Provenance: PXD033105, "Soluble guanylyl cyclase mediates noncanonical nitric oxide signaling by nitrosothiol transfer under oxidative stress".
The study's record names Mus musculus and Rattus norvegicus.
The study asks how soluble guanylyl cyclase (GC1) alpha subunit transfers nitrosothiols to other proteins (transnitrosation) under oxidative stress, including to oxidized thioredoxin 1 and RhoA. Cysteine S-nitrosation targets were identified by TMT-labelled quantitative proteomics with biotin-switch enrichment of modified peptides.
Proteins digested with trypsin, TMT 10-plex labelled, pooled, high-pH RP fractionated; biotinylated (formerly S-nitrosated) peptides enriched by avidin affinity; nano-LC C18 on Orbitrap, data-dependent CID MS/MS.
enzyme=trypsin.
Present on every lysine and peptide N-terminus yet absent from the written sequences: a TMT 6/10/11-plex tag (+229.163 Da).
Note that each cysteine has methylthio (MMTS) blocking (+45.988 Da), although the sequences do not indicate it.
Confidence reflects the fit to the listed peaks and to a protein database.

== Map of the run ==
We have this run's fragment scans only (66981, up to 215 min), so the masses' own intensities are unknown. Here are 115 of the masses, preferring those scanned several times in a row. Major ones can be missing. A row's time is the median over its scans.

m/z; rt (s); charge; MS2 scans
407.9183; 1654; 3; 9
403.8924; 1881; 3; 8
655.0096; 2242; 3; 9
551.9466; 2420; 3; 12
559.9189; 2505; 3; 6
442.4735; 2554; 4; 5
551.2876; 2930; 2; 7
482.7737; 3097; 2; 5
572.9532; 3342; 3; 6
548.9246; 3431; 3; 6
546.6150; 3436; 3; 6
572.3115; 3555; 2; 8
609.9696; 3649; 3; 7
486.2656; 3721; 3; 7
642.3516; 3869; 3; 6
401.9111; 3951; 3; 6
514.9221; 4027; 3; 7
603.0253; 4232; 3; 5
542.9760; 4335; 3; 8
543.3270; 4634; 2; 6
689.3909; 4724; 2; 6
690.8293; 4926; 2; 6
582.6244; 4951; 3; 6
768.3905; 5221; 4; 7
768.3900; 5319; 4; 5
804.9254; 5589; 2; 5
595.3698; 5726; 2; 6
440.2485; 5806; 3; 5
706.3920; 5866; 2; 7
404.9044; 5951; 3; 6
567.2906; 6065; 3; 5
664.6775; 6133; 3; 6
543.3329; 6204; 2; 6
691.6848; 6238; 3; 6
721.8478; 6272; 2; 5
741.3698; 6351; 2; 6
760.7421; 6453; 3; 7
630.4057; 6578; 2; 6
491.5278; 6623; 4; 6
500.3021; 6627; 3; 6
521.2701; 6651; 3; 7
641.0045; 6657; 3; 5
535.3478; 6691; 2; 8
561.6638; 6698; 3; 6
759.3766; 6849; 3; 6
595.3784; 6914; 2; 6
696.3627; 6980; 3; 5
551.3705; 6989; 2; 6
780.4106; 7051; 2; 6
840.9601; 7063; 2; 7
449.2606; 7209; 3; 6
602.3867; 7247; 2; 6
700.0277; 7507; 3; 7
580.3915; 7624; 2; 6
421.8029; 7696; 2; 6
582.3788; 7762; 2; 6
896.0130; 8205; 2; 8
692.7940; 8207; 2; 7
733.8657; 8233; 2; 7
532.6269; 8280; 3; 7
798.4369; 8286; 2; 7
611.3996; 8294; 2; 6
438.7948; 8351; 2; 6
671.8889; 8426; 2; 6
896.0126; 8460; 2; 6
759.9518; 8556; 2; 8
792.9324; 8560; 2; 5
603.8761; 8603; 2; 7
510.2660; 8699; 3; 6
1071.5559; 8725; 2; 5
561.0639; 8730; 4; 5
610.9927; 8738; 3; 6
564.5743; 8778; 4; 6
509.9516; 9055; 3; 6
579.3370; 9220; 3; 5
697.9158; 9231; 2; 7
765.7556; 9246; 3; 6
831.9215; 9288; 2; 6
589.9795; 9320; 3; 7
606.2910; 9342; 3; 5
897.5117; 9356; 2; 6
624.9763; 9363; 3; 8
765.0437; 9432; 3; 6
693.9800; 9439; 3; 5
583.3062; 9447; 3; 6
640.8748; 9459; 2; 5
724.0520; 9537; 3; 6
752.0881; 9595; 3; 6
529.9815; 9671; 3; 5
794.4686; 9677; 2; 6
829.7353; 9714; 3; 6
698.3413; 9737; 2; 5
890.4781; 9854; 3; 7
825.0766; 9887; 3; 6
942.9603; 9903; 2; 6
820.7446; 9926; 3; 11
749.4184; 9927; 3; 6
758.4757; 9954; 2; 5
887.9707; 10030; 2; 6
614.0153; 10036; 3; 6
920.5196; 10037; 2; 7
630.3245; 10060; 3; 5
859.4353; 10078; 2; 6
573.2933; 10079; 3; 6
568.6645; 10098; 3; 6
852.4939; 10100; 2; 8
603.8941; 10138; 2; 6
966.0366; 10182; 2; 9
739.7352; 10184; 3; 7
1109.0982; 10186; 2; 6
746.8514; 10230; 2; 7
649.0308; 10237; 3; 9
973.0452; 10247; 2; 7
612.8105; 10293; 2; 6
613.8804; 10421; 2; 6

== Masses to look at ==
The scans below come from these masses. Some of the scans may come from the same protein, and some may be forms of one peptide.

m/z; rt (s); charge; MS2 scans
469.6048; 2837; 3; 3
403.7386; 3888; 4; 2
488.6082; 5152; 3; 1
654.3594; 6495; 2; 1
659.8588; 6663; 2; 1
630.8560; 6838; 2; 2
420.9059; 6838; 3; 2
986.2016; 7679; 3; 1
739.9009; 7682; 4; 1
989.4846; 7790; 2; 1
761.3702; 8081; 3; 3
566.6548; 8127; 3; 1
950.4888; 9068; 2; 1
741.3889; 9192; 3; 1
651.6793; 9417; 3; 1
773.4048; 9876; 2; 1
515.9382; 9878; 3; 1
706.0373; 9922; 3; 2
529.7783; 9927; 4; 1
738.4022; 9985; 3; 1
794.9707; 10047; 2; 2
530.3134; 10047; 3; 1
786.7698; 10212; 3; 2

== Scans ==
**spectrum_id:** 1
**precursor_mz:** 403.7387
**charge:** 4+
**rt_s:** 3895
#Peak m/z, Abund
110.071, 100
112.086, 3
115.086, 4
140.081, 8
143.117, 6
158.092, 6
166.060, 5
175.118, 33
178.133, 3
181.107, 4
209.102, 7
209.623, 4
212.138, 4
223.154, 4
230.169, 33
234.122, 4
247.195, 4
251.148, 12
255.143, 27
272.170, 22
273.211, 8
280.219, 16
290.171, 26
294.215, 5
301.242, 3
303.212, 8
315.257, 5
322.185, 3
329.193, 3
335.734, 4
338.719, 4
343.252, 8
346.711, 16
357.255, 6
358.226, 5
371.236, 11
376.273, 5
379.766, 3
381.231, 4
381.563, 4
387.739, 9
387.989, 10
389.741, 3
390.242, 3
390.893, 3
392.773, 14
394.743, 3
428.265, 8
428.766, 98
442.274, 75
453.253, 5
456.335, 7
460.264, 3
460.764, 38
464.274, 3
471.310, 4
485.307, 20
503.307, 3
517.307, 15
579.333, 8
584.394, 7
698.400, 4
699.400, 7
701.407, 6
ID: KM[Oxidation]ADLHAVPR (0.99)
Protein: Dihydropyrimidinase-related protein 3 (Dpysl3, Q62952, Rattus norvegicus)
Identified fragments: 110.07 (immonium H), 112.09 (immonium R-17), 158.09 (y1-17), 175.12 (y1), 181.11 (internal HA-28), 209.10 (internal HA), 223.15 (internal LH-28), 230.17 (whole tag), 251.15 (internal LH), 255.14 (y2-17), 272.17 (y2), 290.17 (y5^2), 294.22 (b1^2), 322.19 (internal LHA), 346.71 (y6^2), 371.24 (y3), 387.74 (parent-64^4), 387.99 (parent-64^4 13C), 390.89 (b6^3), 442.27 (y4), 460.76 (b4^2), 517.31 (b5^2), 579.33 (y5)

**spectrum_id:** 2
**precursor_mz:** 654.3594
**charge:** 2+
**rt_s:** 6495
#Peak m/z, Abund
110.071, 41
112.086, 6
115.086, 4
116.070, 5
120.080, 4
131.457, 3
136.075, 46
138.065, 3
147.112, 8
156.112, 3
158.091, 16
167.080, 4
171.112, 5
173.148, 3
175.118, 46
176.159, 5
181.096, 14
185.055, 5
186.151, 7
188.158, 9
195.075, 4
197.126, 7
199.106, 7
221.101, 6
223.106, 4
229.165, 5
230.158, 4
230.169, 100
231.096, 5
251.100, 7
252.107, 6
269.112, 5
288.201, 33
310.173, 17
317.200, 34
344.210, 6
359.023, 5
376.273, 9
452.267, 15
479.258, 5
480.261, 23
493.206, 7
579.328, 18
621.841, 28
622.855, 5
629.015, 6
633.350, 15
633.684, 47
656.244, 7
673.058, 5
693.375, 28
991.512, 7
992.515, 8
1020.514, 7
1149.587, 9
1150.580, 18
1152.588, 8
ID: SYVNPTELR (0.99)
Protein: Ral GTPase-activating protein subunit beta (Ralgapb, P86410, Rattus norvegicus)
Identified fragments: 112.09 (immonium R-17), 136.08 (immonium Y), 158.09 (y1-17), 175.12 (y1), 230.17 (whole tag), 288.20 (y2), 317.20 (b1), 452.27 (a2), 480.26 (b2), 579.33 (b3), 693.38 (b4), 991.51 (y8), 992.52 (a7), 1020.51 (b7)

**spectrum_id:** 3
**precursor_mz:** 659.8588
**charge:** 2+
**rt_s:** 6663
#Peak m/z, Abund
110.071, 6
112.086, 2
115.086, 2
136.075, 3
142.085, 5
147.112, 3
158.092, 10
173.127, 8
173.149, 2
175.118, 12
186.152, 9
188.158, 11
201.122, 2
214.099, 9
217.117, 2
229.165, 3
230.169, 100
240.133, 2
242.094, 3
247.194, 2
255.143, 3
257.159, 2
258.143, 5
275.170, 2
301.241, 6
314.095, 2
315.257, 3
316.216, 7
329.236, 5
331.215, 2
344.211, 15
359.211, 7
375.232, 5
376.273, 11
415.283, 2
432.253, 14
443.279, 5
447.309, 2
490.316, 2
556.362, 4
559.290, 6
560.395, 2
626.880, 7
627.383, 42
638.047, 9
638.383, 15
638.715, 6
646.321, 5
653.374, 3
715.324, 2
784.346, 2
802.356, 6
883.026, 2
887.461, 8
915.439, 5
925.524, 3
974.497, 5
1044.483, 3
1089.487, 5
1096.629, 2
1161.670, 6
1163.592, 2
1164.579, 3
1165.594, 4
ID: NVLSEDSLGR (0.99)
Protein: C5a anaphylatoxin chemotactic receptor 1 (C5ar1, P97520, Rattus norvegicus)
Identified fragments: 112.09 (immonium R-17), 158.09 (y1-17), 175.12 (y1), 230.17 (whole tag), 316.22 (a1), 344.21 (b1), 415.28 (a2), 432.25 (y4), 443.28 (b2), 556.36 (b3), 887.46 (b6), 974.50 (b7)

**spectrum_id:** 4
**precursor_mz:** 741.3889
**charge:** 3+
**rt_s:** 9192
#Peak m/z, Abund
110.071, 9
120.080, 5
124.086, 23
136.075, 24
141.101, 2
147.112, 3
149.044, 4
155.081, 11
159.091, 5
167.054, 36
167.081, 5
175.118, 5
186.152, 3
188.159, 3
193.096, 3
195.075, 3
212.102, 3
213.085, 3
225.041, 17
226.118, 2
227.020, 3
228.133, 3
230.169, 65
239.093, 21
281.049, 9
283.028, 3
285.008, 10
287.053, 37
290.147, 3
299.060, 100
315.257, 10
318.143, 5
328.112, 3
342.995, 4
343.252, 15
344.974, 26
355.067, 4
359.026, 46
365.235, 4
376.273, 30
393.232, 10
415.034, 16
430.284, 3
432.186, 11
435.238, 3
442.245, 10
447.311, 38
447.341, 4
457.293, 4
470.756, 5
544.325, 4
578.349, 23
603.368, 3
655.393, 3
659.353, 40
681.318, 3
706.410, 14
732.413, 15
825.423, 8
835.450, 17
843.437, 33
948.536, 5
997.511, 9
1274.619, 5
ID: ISNDPSPGYNIEQMAK (0.99)
Protein: tRNA N6-adenosine threonylcarbamoyltransferase (Osgep, Q9WVS2, Rattus norvegicus)
Identified fragments: 136.08 (immonium Y), 230.17 (whole tag), 315.26 (a1), 318.14 (internal PGY), 343.25 (b1), 376.27 (y1), 430.28 (b2), 432.19 (internal PGYN), 447.31 (y2), 544.33 (b3), 578.35 (y3), 659.35 (b4), 706.41 (y4), 825.42 (b6-18), 835.45 (y5), 843.44 (b6), 948.54 (y6), 997.51 (b8), 1274.62 (b10)

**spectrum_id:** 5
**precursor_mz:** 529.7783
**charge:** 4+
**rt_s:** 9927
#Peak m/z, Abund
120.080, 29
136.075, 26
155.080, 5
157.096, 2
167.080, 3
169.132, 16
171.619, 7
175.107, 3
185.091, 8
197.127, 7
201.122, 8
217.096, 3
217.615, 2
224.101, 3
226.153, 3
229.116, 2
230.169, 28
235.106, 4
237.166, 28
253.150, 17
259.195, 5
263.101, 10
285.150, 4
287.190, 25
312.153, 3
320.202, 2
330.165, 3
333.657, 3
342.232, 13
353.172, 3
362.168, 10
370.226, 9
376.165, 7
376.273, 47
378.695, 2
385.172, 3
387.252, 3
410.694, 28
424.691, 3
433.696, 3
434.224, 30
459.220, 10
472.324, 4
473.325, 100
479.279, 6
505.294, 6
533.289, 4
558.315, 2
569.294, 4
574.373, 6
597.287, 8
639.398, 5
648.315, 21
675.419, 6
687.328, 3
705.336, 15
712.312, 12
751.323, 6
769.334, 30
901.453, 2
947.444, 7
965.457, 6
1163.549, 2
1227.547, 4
ID: GM[Oxidation]YDGPVFDLTTTPK (0.99)
Protein: Dihydropyrimidinase-related protein 3 (Dpysl3, Q62952, Rattus norvegicus)
Identified fragments: 120.08 (immonium F), 136.08 (immonium Y), 155.08 (internal GP), 169.13 (internal PV-28), 197.13 (internal PV), 201.12 (internal DL-28), 229.12 (internal DL), 230.17 (whole tag), 235.11 (internal FD-28), 237.17 (y2^2), 259.20 (a1), 263.10 (internal FD), 287.19 (b1), 312.15 (internal DLT-18), 330.17 (internal DLT), 362.17 (internal VFD), 370.23 (b2-64), 376.27 (y1), 434.22 (b2), 459.22 (internal PVFD), 473.33 (y2), 533.29 (b3-64), 569.29 (a3), 574.37 (y3), 597.29 (b3), 648.32 (b4-64), 675.42 (y4), 705.34 (b5-64), 712.31 (b4), 751.32 (b5-18), 769.33 (b5), 901.45 (b7-64), 947.44 (b7-18), 965.46 (b7), 1163.55 (b9-64), 1227.55 (b9)

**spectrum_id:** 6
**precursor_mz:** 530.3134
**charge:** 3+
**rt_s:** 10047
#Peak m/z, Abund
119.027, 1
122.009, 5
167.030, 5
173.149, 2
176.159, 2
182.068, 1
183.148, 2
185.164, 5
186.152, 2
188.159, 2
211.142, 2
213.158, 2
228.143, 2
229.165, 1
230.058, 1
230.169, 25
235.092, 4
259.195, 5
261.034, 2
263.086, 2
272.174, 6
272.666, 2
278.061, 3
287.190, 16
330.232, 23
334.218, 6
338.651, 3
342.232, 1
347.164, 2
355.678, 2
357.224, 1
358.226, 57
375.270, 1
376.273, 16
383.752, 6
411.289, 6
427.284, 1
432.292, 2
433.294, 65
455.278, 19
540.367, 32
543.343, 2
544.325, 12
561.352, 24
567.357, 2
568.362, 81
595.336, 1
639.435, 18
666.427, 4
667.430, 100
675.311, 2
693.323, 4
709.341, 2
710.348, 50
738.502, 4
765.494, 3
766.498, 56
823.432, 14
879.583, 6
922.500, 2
ID: GAPLVVICQGK (0.99)
Protein: Dihydropyrimidinase-related protein 3 (Dpysl3, Q62952, Rattus norvegicus)
Identified fragments: 183.15 (internal PL-28), 185.16 (internal LV-28), 211.14 (internal PL), 213.16 (internal LV), 230.17 (whole tag), 235.09 (internal IC-28), 259.20 (a1), 263.09 (internal IC), 272.67 (y3-17^2), 278.06 (internal CQ), 287.19 (b1), 330.23 (a2), 347.16 (y4-17^2), 355.68 (y4^2), 358.23 (b2), 376.27 (y1), 427.28 (a3), 433.29 (y2), 455.28 (b3), 540.37 (a4), 543.34 (y3-18), 544.33 (y3-17), 561.35 (y3), 568.36 (b4), 639.44 (a5), 667.43 (b5), 693.32 (y4-17), 710.35 (y4), 738.50 (a6), 766.50 (b6), 823.43 (y5), 879.58 (b7), 922.50 (y6)

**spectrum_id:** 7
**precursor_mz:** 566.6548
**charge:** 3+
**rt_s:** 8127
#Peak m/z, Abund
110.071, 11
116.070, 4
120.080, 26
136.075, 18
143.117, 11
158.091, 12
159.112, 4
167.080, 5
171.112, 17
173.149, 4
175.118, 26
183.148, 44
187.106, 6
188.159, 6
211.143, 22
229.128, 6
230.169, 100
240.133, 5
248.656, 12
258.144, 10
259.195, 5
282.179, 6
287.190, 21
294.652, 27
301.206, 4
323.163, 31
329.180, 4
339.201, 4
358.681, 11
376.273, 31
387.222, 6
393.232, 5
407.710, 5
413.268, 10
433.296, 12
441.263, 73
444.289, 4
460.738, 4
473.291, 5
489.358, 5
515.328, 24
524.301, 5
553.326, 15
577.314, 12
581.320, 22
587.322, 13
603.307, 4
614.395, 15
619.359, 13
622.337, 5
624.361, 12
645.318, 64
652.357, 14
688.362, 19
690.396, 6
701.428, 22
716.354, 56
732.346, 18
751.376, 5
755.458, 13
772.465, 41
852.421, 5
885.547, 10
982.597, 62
ID: GPGM[Oxidation]GAPLASVAVVAR (0.99)
Protein: tRNA N6-adenosine threonylcarbamoyltransferase (Osgep, Q9WVS2, Rattus norvegicus)
Identified fragments: 143.12 (internal VA-28), 158.09 (y1-17), 159.11 (internal SV-28), 171.11 (internal VA), 175.12 (y1), 183.15 (internal PL-28), 187.11 (internal SV), 211.14 (internal PL), 229.13 (y2-17), 230.17 (whole tag), 240.13 (internal ASV-18), 258.14 (internal ASV), 259.20 (a1), 282.18 (internal APL), 287.19 (b1), 329.18 (internal ASVA), 339.20 (internal GAPL), 413.27 (a3), 441.26 (b3), 444.29 (y4), 515.33 (y5), 524.30 (b4-64), 581.32 (b5-64), 614.40 (y6), 645.32 (b5), 652.36 (b6-64), 688.36 (a6), 701.43 (y7), 716.35 (b6), 772.47 (y8), 885.55 (y9), 982.60 (y10)
Another precursor seems to contribute: YTQETIEEAVER (3+, m/z 566.29): 603.31 (y5), 622.34 (b3), 732.35 (y6), 751.38 (b4), 852.42 (b5)

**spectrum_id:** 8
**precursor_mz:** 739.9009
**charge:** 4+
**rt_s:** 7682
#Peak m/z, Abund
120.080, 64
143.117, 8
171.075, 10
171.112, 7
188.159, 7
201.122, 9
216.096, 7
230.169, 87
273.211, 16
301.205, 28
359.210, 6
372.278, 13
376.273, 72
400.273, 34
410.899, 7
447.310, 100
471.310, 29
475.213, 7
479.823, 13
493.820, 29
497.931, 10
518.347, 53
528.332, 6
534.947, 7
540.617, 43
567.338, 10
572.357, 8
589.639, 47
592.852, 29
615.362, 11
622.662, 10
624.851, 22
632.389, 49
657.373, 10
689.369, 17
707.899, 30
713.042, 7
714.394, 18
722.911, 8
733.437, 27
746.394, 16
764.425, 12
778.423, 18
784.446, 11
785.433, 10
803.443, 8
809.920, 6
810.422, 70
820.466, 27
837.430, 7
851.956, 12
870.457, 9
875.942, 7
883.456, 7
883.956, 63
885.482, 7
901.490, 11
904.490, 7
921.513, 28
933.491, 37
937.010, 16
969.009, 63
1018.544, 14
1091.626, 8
ID: AVATGKM[Oxidation]DENQFVAVTSTNAAK (0.99)
Protein: Dihydropyrimidinase-related protein 3 (Dpysl3, Q62952, Rattus norvegicus) (or a close relative)
Identified fragments: 120.08 (immonium F), 143.12 (internal VA-28), 171.11 (internal VA), 201.12 (internal VT), 216.10 (internal TN), 230.17 (whole tag), 273.21 (a1), 301.21 (b1), 372.28 (a2), 376.27 (y1), 400.27 (b2), 447.31 (y2), 471.31 (b3), 493.82 (b6^2), 518.35 (y3), 567.34 (b7^2), 572.36 (b4), 615.36 (y4-17), 624.85 (b8^2), 632.39 (y4), 689.37 (b9^2), 733.44 (y5), 746.39 (b10^2), 803.44 (y6-17), 810.42 (b11^2), 820.47 (y6), 883.96 (b12^2), 904.49 (y7-17), 921.51 (y7), 933.49 (b13^2), 969.01 (b14^2), 1018.54 (b15^2), 1091.63 (y9)

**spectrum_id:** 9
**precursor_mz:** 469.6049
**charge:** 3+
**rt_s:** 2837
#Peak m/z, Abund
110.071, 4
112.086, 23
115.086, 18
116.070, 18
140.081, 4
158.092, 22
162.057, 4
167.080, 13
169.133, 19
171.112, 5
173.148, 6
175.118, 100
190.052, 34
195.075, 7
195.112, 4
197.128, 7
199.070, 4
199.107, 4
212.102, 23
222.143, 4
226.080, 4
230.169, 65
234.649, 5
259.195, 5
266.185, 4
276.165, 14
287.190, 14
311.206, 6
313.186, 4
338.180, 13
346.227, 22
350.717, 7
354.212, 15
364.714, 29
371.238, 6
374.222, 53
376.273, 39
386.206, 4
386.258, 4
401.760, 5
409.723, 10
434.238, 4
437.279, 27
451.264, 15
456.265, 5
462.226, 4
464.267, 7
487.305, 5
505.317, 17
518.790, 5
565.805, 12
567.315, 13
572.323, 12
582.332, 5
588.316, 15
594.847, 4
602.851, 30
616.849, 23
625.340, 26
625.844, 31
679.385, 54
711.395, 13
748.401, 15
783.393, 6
ID: GSPTRPNPPVR (0.99)
Protein: Dihydropyrimidinase-related protein 3 (Dpysl3, Q62952, Rattus norvegicus)
Identified fragments: 112.09 (immonium R-17), 158.09 (y1-17), 169.13 (internal PV-28), 171.11 (internal PT-28), 175.12 (y1), 195.11 (internal PP), 197.13 (internal PV), 199.11 (internal PT), 212.10 (internal PN), 230.17 (whole tag), 234.65 (y4^2), 259.20 (a1), 287.19 (b1), 346.23 (a2), 354.21 (y3-17), 364.71 (b5^2), 371.24 (y3), 374.22 (b2), 451.26 (y4-17), 518.79 (b8^2), 567.32 (b9^2), 572.32 (b4), 582.33 (y5), 616.85 (b10^2), 679.39 (y6), 711.40 (b5-17)

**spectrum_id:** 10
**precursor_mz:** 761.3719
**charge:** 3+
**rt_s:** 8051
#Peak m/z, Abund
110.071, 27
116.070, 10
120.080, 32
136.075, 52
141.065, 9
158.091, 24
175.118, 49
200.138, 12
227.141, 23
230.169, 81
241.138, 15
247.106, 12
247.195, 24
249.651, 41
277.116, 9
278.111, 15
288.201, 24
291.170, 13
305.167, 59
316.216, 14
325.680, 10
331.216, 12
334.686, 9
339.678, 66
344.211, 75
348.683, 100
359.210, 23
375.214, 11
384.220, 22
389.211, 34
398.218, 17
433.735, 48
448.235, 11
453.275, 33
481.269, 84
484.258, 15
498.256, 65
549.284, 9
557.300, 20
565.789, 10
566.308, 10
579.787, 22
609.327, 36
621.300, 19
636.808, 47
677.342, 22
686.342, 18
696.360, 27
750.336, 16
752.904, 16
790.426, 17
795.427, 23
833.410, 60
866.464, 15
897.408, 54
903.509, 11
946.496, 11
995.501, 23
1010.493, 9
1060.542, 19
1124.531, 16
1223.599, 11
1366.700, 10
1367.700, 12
ID: NHQSVAEYNIFEGM[Oxidation]ELR (0.99)
Protein: Dihydropyrimidinase-related protein 3 (Dpysl3, Q62952, Rattus norvegicus)
Identified fragments: 110.07 (immonium H), 120.08 (immonium F), 136.08 (immonium Y), 158.09 (y1-17), 175.12 (y1), 230.17 (whole tag), 241.14 (b2^2), 277.12 (internal FE), 278.11 (internal YN), 288.20 (y2), 305.17 (b3^2), 316.22 (a1), 339.68 (b4-18^2), 344.21 (b1), 348.68 (b4^2), 389.21 (b5-18^2), 398.22 (b5^2), 433.74 (b6^2), 453.28 (a2), 481.27 (b2), 498.26 (b7^2), 557.30 (y5-64), 579.79 (b8^2), 609.33 (b3), 621.30 (y5), 636.81 (b9^2), 686.34 (y6-64), 696.36 (b4), 750.34 (y6), 795.43 (b5), 833.41 (y7-64), 866.46 (b6), 897.41 (y7), 946.50 (y8-64), 995.50 (b7), 1010.49 (y8), 1060.54 (y9-64), 1124.53 (y9), 1223.60 (y10-64)

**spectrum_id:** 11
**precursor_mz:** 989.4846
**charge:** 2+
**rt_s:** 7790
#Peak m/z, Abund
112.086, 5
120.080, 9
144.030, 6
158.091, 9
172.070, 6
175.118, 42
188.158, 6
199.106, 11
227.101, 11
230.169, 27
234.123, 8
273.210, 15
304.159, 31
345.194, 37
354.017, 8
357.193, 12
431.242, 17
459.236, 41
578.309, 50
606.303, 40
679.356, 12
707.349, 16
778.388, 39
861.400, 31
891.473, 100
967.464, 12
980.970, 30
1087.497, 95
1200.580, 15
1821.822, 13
ID: DNFTAIPEGTNGVEER (0.99)
Protein: Dihydropyrimidinase-related protein 3 (Dpysl3, Q62952, Rattus norvegicus)
Identified fragments: 112.09 (immonium R-17), 120.08 (immonium F), 158.09 (y1-17), 172.07 (internal NG), 175.12 (y1), 199.11 (internal PE-28), 227.10 (internal PE), 230.17 (whole tag), 304.16 (y2), 345.19 (b1), 431.24 (a2), 459.24 (b2), 578.31 (a3), 606.30 (b3), 679.36 (a4), 707.35 (b4), 778.39 (b5), 861.40 (y8), 891.47 (b6), 980.97 (parent-17^2), 1087.50 (y10), 1200.58 (y11)

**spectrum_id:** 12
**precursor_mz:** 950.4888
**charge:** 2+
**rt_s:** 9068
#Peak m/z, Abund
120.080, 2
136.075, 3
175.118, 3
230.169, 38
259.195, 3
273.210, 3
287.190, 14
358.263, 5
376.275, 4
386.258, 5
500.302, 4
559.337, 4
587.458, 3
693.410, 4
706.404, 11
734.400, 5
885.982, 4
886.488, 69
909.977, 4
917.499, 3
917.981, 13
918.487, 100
ID: GVNSFM[Oxidation]VYM[Oxidation]AYK (0.90)
Protein: Dihydropyrimidinase-related protein 3 (Dpysl3, Q62952, Rattus norvegicus)
Identified fragments: 120.08 (immonium F), 136.08 (immonium Y), 230.17 (whole tag), 259.20 (a1), 287.19 (b1), 358.26 (a2), 376.28 (y1), 386.26 (b2), 500.30 (b3), 693.41 (y4-64), 706.40 (a5), 734.40 (b5), 918.49 (parent-64^2)

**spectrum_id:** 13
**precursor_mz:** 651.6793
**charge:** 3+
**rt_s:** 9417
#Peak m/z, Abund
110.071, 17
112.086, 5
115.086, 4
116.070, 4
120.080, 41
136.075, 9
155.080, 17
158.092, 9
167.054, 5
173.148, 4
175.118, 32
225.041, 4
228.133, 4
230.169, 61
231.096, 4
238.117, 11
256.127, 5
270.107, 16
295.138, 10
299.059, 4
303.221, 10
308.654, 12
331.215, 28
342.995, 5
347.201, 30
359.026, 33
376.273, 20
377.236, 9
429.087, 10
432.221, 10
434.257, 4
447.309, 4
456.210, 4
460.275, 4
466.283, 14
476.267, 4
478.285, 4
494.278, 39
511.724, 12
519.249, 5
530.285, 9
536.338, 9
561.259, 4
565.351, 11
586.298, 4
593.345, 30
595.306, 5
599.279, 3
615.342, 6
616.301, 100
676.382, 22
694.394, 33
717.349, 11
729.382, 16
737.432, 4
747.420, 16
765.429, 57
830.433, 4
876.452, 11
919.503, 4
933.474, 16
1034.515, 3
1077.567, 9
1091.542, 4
ID: TYVTAPGTGFLPGDTAR (0.99)
Protein: tRNA N6-adenosine threonylcarbamoyltransferase (Osgep, Q9WVS2, Rattus norvegicus)
Identified fragments: 112.09 (immonium R-17), 120.08 (immonium F), 136.08 (immonium Y), 155.08 (internal PG), 158.09 (y1-17), 175.12 (y1), 230.17 (whole tag), 238.12 (internal PGT-18), 256.13 (internal PGT), 270.11 (internal PGD), 303.22 (a1), 308.65 (y6^2), 331.22 (b1), 347.20 (y3), 466.28 (a2), 476.27 (b2-18), 494.28 (b2), 519.25 (y5), 565.35 (a3), 593.35 (b3), 599.28 (y6-17), 616.30 (y6), 676.38 (b4-18), 694.39 (b4), 729.38 (y7), 737.43 (a5), 747.42 (b5-18), 765.43 (b5), 876.45 (y8), 919.50 (b7), 933.47 (y9), 1034.52 (y10), 1077.57 (b9), 1091.54 (y11)

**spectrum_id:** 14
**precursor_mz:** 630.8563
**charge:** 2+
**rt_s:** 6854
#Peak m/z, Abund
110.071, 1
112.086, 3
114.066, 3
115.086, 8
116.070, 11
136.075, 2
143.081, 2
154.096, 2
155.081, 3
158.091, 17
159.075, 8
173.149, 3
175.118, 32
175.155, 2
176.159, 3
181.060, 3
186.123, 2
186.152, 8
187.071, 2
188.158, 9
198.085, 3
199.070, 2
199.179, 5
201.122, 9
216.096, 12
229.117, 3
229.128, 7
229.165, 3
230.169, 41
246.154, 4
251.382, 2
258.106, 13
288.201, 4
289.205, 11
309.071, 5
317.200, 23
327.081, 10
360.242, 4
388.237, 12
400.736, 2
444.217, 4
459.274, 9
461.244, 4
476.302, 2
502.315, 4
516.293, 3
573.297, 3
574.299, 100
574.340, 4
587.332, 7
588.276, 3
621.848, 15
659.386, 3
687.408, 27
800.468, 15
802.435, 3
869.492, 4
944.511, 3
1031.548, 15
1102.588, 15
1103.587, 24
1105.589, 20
ID: SAADLISQAR (0.99)
Protein: Dihydropyrimidinase-related protein 3 (Dpysl3, Q62952, Rattus norvegicus)
Identified fragments: 112.09 (immonium R-17), 115.09 (internal AA-28), 143.08 (internal AA), 158.09 (y1-17), 159.08 (internal AD-28), 175.12 (y1), 187.07 (internal AD), 198.09 (internal SQ-18), 201.12 (internal IS), 216.10 (internal SQ), 229.12 (internal DL), 229.13 (y2-17), 230.17 (whole tag), 246.15 (y2), 258.11 (internal AAD), 289.21 (a1), 317.20 (b1), 360.24 (a2), 388.24 (b2), 444.22 (y4-17), 459.27 (b3), 461.24 (y4), 574.30 (b4), 621.85 (parent-18^2), 687.41 (y6), 800.47 (b6), 802.44 (y7), 869.49 (b7-18), 944.51 (y9)

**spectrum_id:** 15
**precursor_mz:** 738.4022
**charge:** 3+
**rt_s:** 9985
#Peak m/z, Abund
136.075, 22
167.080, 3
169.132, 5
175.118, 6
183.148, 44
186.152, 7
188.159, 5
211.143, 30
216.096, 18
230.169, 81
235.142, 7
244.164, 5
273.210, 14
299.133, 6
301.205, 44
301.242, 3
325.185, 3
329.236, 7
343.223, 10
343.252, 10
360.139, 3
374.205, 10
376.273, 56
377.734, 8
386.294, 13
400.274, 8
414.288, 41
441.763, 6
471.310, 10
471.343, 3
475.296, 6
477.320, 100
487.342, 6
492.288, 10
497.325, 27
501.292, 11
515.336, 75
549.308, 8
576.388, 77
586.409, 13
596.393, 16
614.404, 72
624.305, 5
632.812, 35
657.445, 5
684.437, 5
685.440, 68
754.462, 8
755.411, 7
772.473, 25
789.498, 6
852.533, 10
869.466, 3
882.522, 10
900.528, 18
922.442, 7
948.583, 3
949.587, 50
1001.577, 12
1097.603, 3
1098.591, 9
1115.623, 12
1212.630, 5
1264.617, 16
ID: AITVASQTNCPLYVTK (0.99)
Protein: Dihydropyrimidinase-related protein 3 (Dpysl3, Q62952, Rattus norvegicus)
Identified fragments: 136.08 (immonium Y), 183.15 (internal PL-28), 211.14 (internal PL), 216.10 (internal SQ), 230.17 (whole tag), 273.21 (a1), 301.21 (b1), 360.14 (internal CPL), 374.21 (internal PLY), 376.27 (y1), 386.29 (a2), 414.29 (b2), 475.30 (y6^2), 477.32 (y2), 487.34 (a3), 497.33 (b3-18), 515.34 (b3), 576.39 (y3), 586.41 (a4), 596.39 (b4-18), 614.40 (b4), 657.45 (a5), 685.44 (b5), 754.46 (b6-18), 772.47 (b6), 852.53 (y5), 882.52 (b7-18), 900.53 (b7), 949.59 (y6), 1001.58 (b8), 1097.60 (b9-18), 1098.59 (y7), 1115.62 (b9), 1212.63 (y8), 1264.62 (b10)

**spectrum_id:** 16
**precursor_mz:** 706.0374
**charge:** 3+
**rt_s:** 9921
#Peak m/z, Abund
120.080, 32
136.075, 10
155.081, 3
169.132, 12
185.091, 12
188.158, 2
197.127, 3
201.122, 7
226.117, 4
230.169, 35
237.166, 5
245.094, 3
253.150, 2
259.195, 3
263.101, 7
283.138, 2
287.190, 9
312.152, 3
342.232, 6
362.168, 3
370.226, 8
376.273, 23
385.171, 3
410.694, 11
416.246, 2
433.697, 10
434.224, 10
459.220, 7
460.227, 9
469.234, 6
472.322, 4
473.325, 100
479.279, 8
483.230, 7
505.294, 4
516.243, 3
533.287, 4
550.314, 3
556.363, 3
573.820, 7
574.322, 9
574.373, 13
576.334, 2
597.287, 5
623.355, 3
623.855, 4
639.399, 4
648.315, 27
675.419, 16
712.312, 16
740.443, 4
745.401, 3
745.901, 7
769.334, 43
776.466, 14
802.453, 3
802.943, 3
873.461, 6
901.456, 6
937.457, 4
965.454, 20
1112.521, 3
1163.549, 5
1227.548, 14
Same neutral mass as scan 5, at another charge and at about the same time. The peaks in common include that scan's b5, b7, b9, y1, y2, y2^2, y3 and y4.
ID: GM[Oxidation]YDGPVFDLTTTPK (0.99)
Protein: Dihydropyrimidinase-related protein 3 (Dpysl3, Q62952, Rattus norvegicus)
Identified fragments: 120.08 (immonium F), 136.08 (immonium Y), 155.08 (internal GP), 169.13 (internal PV-28), 197.13 (internal PV), 230.17 (whole tag), 237.17 (y2^2), 259.20 (a1), 263.10 (internal FD), 287.19 (b1), 362.17 (internal VFD), 370.23 (b2-64), 376.27 (y1), 434.22 (b2), 459.22 (internal PVFD), 473.33 (y2), 533.29 (b3-64), 556.36 (y3-18), 574.37 (y3), 597.29 (b3), 648.32 (b4-64), 675.42 (y4), 712.31 (b4), 769.33 (b5), 776.47 (y5), 901.46 (b7-64), 937.46 (a7), 965.45 (b7), 1112.52 (b8), 1163.55 (b9-64), 1227.55 (b9)

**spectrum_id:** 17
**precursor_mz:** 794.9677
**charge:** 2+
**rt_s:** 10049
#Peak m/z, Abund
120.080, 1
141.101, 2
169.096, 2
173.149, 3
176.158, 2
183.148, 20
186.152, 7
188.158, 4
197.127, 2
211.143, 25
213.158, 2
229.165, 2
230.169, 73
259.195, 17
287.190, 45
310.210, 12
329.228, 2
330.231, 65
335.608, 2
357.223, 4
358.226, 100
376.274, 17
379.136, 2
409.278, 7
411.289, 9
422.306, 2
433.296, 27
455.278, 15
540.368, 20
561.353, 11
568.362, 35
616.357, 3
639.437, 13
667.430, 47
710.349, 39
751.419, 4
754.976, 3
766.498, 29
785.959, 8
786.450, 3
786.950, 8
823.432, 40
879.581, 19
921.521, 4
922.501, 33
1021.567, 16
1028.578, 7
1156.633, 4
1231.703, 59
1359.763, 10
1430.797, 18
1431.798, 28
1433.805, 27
The same neutral mass as scan 6, in a different charge state and at about the same time. Recurring here: that scan's b6, b7, y1, y2, y3, y4, y5 and y6.
ID: GAPLVVICQGK (0.99)
Protein: Dihydropyrimidinase-related protein 3 (Dpysl3, Q62952, Rattus norvegicus)
Identified fragments: 141.10 (internal AP-28), 169.10 (internal AP), 183.15 (internal PL-28), 211.14 (internal PL), 213.16 (internal LV), 230.17 (whole tag), 259.20 (a1), 287.19 (b1), 310.21 (internal PLV), 330.23 (a2), 358.23 (b2), 376.27 (y1), 409.28 (internal PLVV), 433.30 (y2), 455.28 (b3), 540.37 (a4), 561.35 (y3), 568.36 (b4), 616.36 (y9^2), 639.44 (a5), 667.43 (b5), 710.35 (y4), 766.50 (b6), 785.96 (parent-18^2), 786.45 (parent-17^2), 823.43 (y5), 879.58 (b7), 922.50 (y6), 1021.57 (y7), 1028.58 (b8), 1156.63 (b9), 1231.70 (y9)

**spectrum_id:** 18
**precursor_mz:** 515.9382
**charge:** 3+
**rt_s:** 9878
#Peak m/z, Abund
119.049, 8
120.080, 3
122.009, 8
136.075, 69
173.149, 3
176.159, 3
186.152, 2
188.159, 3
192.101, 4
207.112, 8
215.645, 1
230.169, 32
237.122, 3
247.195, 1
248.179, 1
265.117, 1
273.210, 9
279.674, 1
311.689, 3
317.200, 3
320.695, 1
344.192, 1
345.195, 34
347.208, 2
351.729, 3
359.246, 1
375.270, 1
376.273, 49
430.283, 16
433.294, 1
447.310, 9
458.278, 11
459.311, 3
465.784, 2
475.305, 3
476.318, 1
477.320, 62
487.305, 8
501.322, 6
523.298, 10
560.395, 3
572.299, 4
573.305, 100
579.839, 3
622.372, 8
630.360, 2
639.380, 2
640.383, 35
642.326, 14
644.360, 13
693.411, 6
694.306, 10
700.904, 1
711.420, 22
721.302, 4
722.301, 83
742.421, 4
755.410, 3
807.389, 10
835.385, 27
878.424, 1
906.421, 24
ID: DIDCIAYTK (0.99)
Protein: tRNA N6-adenosine threonylcarbamoyltransferase (Osgep, Q9WVS2, Rattus norvegicus)
Identified fragments: 136.08 (immonium Y), 230.17 (whole tag), 237.12 (internal YT-28), 265.12 (internal YT), 311.69 (y3-18^2), 317.20 (a1), 320.70 (y3^2), 345.20 (b1), 347.21 (y4-18^2), 359.25 (y1-17), 376.27 (y1), 430.28 (a2), 458.28 (b2), 459.31 (y2-18), 477.32 (y2), 573.31 (b3), 622.37 (y3-18), 640.38 (y3), 693.41 (y4-18), 694.31 (a4), 711.42 (y4), 722.30 (b4), 807.39 (a5), 835.39 (b5), 878.42 (a6), 906.42 (b6)

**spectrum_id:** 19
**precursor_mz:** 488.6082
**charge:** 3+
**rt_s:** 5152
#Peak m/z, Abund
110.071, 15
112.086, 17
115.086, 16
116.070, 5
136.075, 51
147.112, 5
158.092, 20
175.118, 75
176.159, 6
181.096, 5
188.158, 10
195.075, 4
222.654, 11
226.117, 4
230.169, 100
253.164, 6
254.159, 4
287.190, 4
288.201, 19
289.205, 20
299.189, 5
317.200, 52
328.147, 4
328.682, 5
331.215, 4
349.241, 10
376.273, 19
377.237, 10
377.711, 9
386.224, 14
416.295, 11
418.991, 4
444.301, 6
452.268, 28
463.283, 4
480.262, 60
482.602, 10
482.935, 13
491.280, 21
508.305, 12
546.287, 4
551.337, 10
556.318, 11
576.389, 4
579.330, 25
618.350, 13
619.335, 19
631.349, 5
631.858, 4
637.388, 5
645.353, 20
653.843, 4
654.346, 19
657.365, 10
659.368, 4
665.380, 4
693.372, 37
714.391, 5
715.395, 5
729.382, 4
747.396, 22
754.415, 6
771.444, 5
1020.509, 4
Relative to scan 2, the neutral mass is about 156.10 Da heavier. Recurring here: scan 2's b1, b2, b3, b4, b7 and y1. Shifted by that mass: scan 2's y2 to 444.30 (y3 here).
ID: SYVNPTELRR (0.99)
Protein: Ral GTPase-activating protein subunit beta (Ralgapb, P86410, Rattus norvegicus)
Identified fragments: 112.09 (immonium R-17), 136.08 (immonium Y), 158.09 (y1-17), 175.12 (y1), 222.65 (y3^2), 230.17 (whole tag), 289.21 (a1), 317.20 (b1), 328.15 (internal PTE), 331.22 (y2), 377.71 (y6-17^2), 386.22 (y6^2), 444.30 (y3), 452.27 (a2), 480.26 (b2), 482.60 (parent-18^3), 482.94 (parent-17^3), 551.34 (a3), 556.32 (y4-17), 579.33 (b3), 645.35 (b9^2), 657.37 (y5-17), 665.38 (a4), 693.37 (b4), 754.42 (y6-17), 771.44 (y6), 1020.51 (b7)

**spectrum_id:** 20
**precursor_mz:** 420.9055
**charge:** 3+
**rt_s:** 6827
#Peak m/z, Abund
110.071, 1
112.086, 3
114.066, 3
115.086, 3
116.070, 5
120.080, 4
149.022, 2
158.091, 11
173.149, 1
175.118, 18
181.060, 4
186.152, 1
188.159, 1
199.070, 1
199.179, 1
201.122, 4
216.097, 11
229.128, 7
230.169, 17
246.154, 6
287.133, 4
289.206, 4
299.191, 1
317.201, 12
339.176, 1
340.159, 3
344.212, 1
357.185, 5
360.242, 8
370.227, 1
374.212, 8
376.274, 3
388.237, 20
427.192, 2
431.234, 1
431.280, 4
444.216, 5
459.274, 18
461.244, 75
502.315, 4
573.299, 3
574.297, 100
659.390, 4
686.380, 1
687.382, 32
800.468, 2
Same neutral mass as scan 14, in a different charge state and at about the same time. The peaks in common include scan 14's b1, b2, b3, b4, b6, y1, y2 and y4.
ID: SAADLISQAR (0.99)
Protein: Dihydropyrimidinase-related protein 3 (Dpysl3, Q62952, Rattus norvegicus)
Identified fragments: 112.09 (immonium R-17), 158.09 (y1-17), 175.12 (y1), 201.12 (internal IS), 216.10 (internal SQ), 229.13 (y2-17), 230.17 (whole tag), 246.15 (y2), 287.13 (internal SQA), 289.21 (a1), 317.20 (b1), 344.21 (y6^2), 357.19 (y3-17), 360.24 (a2), 370.23 (b2-18), 374.21 (y3), 388.24 (b2), 431.28 (a3), 444.22 (y4-17), 459.27 (b3), 461.24 (y4), 574.30 (b4), 659.39 (a5), 687.38 (b5), 800.47 (b6)

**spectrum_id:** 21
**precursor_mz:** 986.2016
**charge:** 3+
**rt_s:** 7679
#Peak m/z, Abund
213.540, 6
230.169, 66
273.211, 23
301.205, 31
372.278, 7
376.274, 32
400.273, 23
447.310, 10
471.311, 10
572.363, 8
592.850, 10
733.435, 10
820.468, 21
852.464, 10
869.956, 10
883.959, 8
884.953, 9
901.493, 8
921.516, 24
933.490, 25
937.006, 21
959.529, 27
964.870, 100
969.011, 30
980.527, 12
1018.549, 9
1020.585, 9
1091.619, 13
Same neutral mass as scan 8, in a different charge state and at about the same time. Shared peaks include that scan's b14^2, b15^2, y1, y2, y5, y6, y7 and y9.
ID: AVATGKM[Oxidation]DENQFVAVTSTNAAK (0.99)
Protein: Dihydropyrimidinase-related protein 3 (Dpysl3, Q62952, Rattus norvegicus) (or a close relative)
Identified fragments: 230.17 (whole tag), 273.21 (a1), 301.21 (b1), 372.28 (a2), 376.27 (y1), 400.27 (b2), 447.31 (y2), 471.31 (b3), 572.36 (b4), 733.44 (y5), 820.47 (y6), 883.96 (b12^2), 921.52 (y7), 933.49 (b13^2), 964.87 (parent-64^3), 969.01 (b14^2), 980.53 (parent-17^3), 1018.55 (b15^2), 1020.59 (y8), 1091.62 (y9)

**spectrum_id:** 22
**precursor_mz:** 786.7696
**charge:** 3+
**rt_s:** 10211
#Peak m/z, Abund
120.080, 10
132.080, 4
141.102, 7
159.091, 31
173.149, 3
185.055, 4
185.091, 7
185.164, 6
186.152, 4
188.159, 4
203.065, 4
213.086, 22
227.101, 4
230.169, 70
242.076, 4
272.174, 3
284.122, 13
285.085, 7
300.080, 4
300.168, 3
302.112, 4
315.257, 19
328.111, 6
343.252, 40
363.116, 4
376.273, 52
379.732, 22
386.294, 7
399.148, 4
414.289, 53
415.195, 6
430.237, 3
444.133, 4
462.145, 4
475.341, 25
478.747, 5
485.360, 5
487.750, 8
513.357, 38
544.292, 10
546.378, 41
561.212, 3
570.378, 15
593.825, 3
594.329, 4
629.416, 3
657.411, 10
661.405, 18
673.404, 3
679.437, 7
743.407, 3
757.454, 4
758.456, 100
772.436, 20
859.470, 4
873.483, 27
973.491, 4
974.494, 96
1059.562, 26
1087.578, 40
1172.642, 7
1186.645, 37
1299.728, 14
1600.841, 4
ID: IAVGSDSDLVIWDPDAVK (0.99)
Protein: Dihydropyrimidinase-related protein 3 (Dpysl3, Q62952, Rattus norvegicus)
Identified fragments: 159.09 (immonium W), 185.06 (internal SD-18), 185.09 (internal DP-28), 203.07 (internal SD), 213.09 (internal DP), 230.17 (whole tag), 272.17 (internal IW-28), 284.12 (internal PDA), 300.17 (internal IW), 302.11 (internal WD), 315.26 (a1), 328.11 (internal DPD), 343.25 (b1), 376.27 (y1), 379.73 (y5^2), 386.29 (a2), 399.15 (internal DPDA), 414.29 (b2), 415.20 (internal IWD), 475.34 (y2), 485.36 (a3), 513.36 (b3), 546.38 (y3), 570.38 (b4), 629.42 (a5), 657.41 (b5), 661.41 (y4), 758.46 (y5), 772.44 (b6), 859.47 (b7), 873.48 (y6), 974.49 (b8), 1059.56 (y7), 1087.58 (b9), 1172.64 (y8), 1186.65 (b10), 1299.73 (b11), 1600.84 (b13)

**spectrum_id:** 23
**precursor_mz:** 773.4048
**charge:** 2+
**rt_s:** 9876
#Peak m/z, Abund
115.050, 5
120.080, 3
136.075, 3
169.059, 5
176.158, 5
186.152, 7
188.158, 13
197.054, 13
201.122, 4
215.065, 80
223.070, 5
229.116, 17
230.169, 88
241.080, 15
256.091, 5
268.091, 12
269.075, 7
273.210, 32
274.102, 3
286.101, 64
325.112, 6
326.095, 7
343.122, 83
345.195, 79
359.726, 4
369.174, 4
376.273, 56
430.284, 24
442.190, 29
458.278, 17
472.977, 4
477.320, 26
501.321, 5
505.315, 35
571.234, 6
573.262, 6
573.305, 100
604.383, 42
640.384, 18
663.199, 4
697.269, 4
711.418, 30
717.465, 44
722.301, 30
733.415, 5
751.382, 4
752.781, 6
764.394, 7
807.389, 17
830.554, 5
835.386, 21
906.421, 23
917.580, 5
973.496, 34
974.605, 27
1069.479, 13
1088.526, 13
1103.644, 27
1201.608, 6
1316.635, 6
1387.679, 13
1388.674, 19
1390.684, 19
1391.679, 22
The same neutral mass as scan 18, in a different charge state and at about the same time. The peaks in common include that scan's b3, b4, b5, b6, y1, y2, y3 and y4.
ID: DIDCIAYTK (0.99)
Protein: tRNA N6-adenosine threonylcarbamoyltransferase (Osgep, Q9WVS2, Rattus norvegicus)
Identified fragments: 136.08 (immonium Y), 230.17 (whole tag), 345.20 (b1), 376.27 (y1), 430.28 (a2), 458.28 (b2), 477.32 (y2), 573.31 (b3), 640.38 (y3), 711.42 (y4), 722.30 (b4), 764.39 (parent-18^2), 807.39 (a5), 835.39 (b5), 906.42 (b6), 973.50 (y6), 1069.48 (b7), 1088.53 (y7), 1201.61 (y8)

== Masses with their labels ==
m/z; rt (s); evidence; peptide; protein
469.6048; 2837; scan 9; GSPTRPNPPVR; Dpysl3
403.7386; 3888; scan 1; KM[Oxidation]ADLHAVPR; Dpysl3
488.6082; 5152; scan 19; SYVNPTELRR; Ralgapb
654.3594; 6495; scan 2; SYVNPTELR; Ralgapb
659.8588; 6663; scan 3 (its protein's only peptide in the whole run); NVLSEDSLGR; C5ar1 (rests on one peptide)
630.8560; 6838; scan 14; SAADLISQAR; Dpysl3
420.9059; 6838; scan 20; SAADLISQAR; Dpysl3
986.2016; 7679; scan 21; AVATGKM[Oxidation]DENQFVAVTSTNAAK; Dpysl3 (or a close relative)
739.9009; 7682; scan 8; AVATGKM[Oxidation]DENQFVAVTSTNAAK; Dpysl3 (or a close relative)
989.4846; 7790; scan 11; DNFTAIPEGTNGVEER; Dpysl3
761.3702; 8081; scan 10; NHQSVAEYNIFEGM[Oxidation]ELR; Dpysl3
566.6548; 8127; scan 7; GPGM[Oxidation]GAPLASVAVVAR; Osgep
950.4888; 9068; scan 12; GVNSFM[Oxidation]VYM[Oxidation]AYK; Dpysl3
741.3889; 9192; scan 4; ISNDPSPGYNIEQMAK; Osgep
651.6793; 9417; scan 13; TYVTAPGTGFLPGDTAR; Osgep
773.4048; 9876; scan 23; DIDCIAYTK; Osgep
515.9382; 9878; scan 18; DIDCIAYTK; Osgep
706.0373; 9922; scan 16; GM[Oxidation]YDGPVFDLTTTPK; Dpysl3
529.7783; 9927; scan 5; GM[Oxidation]YDGPVFDLTTTPK; Dpysl3
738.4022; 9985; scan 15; AITVASQTNCPLYVTK; Dpysl3
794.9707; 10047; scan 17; GAPLVVICQGK; Dpysl3
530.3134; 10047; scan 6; GAPLVVICQGK; Dpysl3
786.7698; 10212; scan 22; IAVGSDSDLVIWDPDAVK; Dpysl3

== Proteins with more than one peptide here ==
- Scans 1, 5, 6, 8, 9, 10, 11, 12, 14, 15, 16, 17, 20, 21 and 22: 11 peptides of Dihydropyrimidinase-related protein 3 (Dpysl3, Q62952, Rattus norvegicus). These scans cover residues 160-171, 239-254, 259-268, 346-361, 369-390, 401-418, 424-451, 487-511 and 521-531 of its 570 residues. 1 of the peptides could also come from a close relative.
- Scans 2 and 19: 2 peptides of Ral GTPase-activating protein subunit beta (Ralgapb, P86410, Rattus norvegicus). These scans cover residues 593-602 of its 1484 residues.
- Scans 4, 7, 13, 18 and 23: 4 peptides of tRNA N6-adenosine threonylcarbamoyltransferase (Osgep, Q9WVS2, Rattus norvegicus). These scans cover residues 31-47, 70-94 and 170-185 of its 335 residues.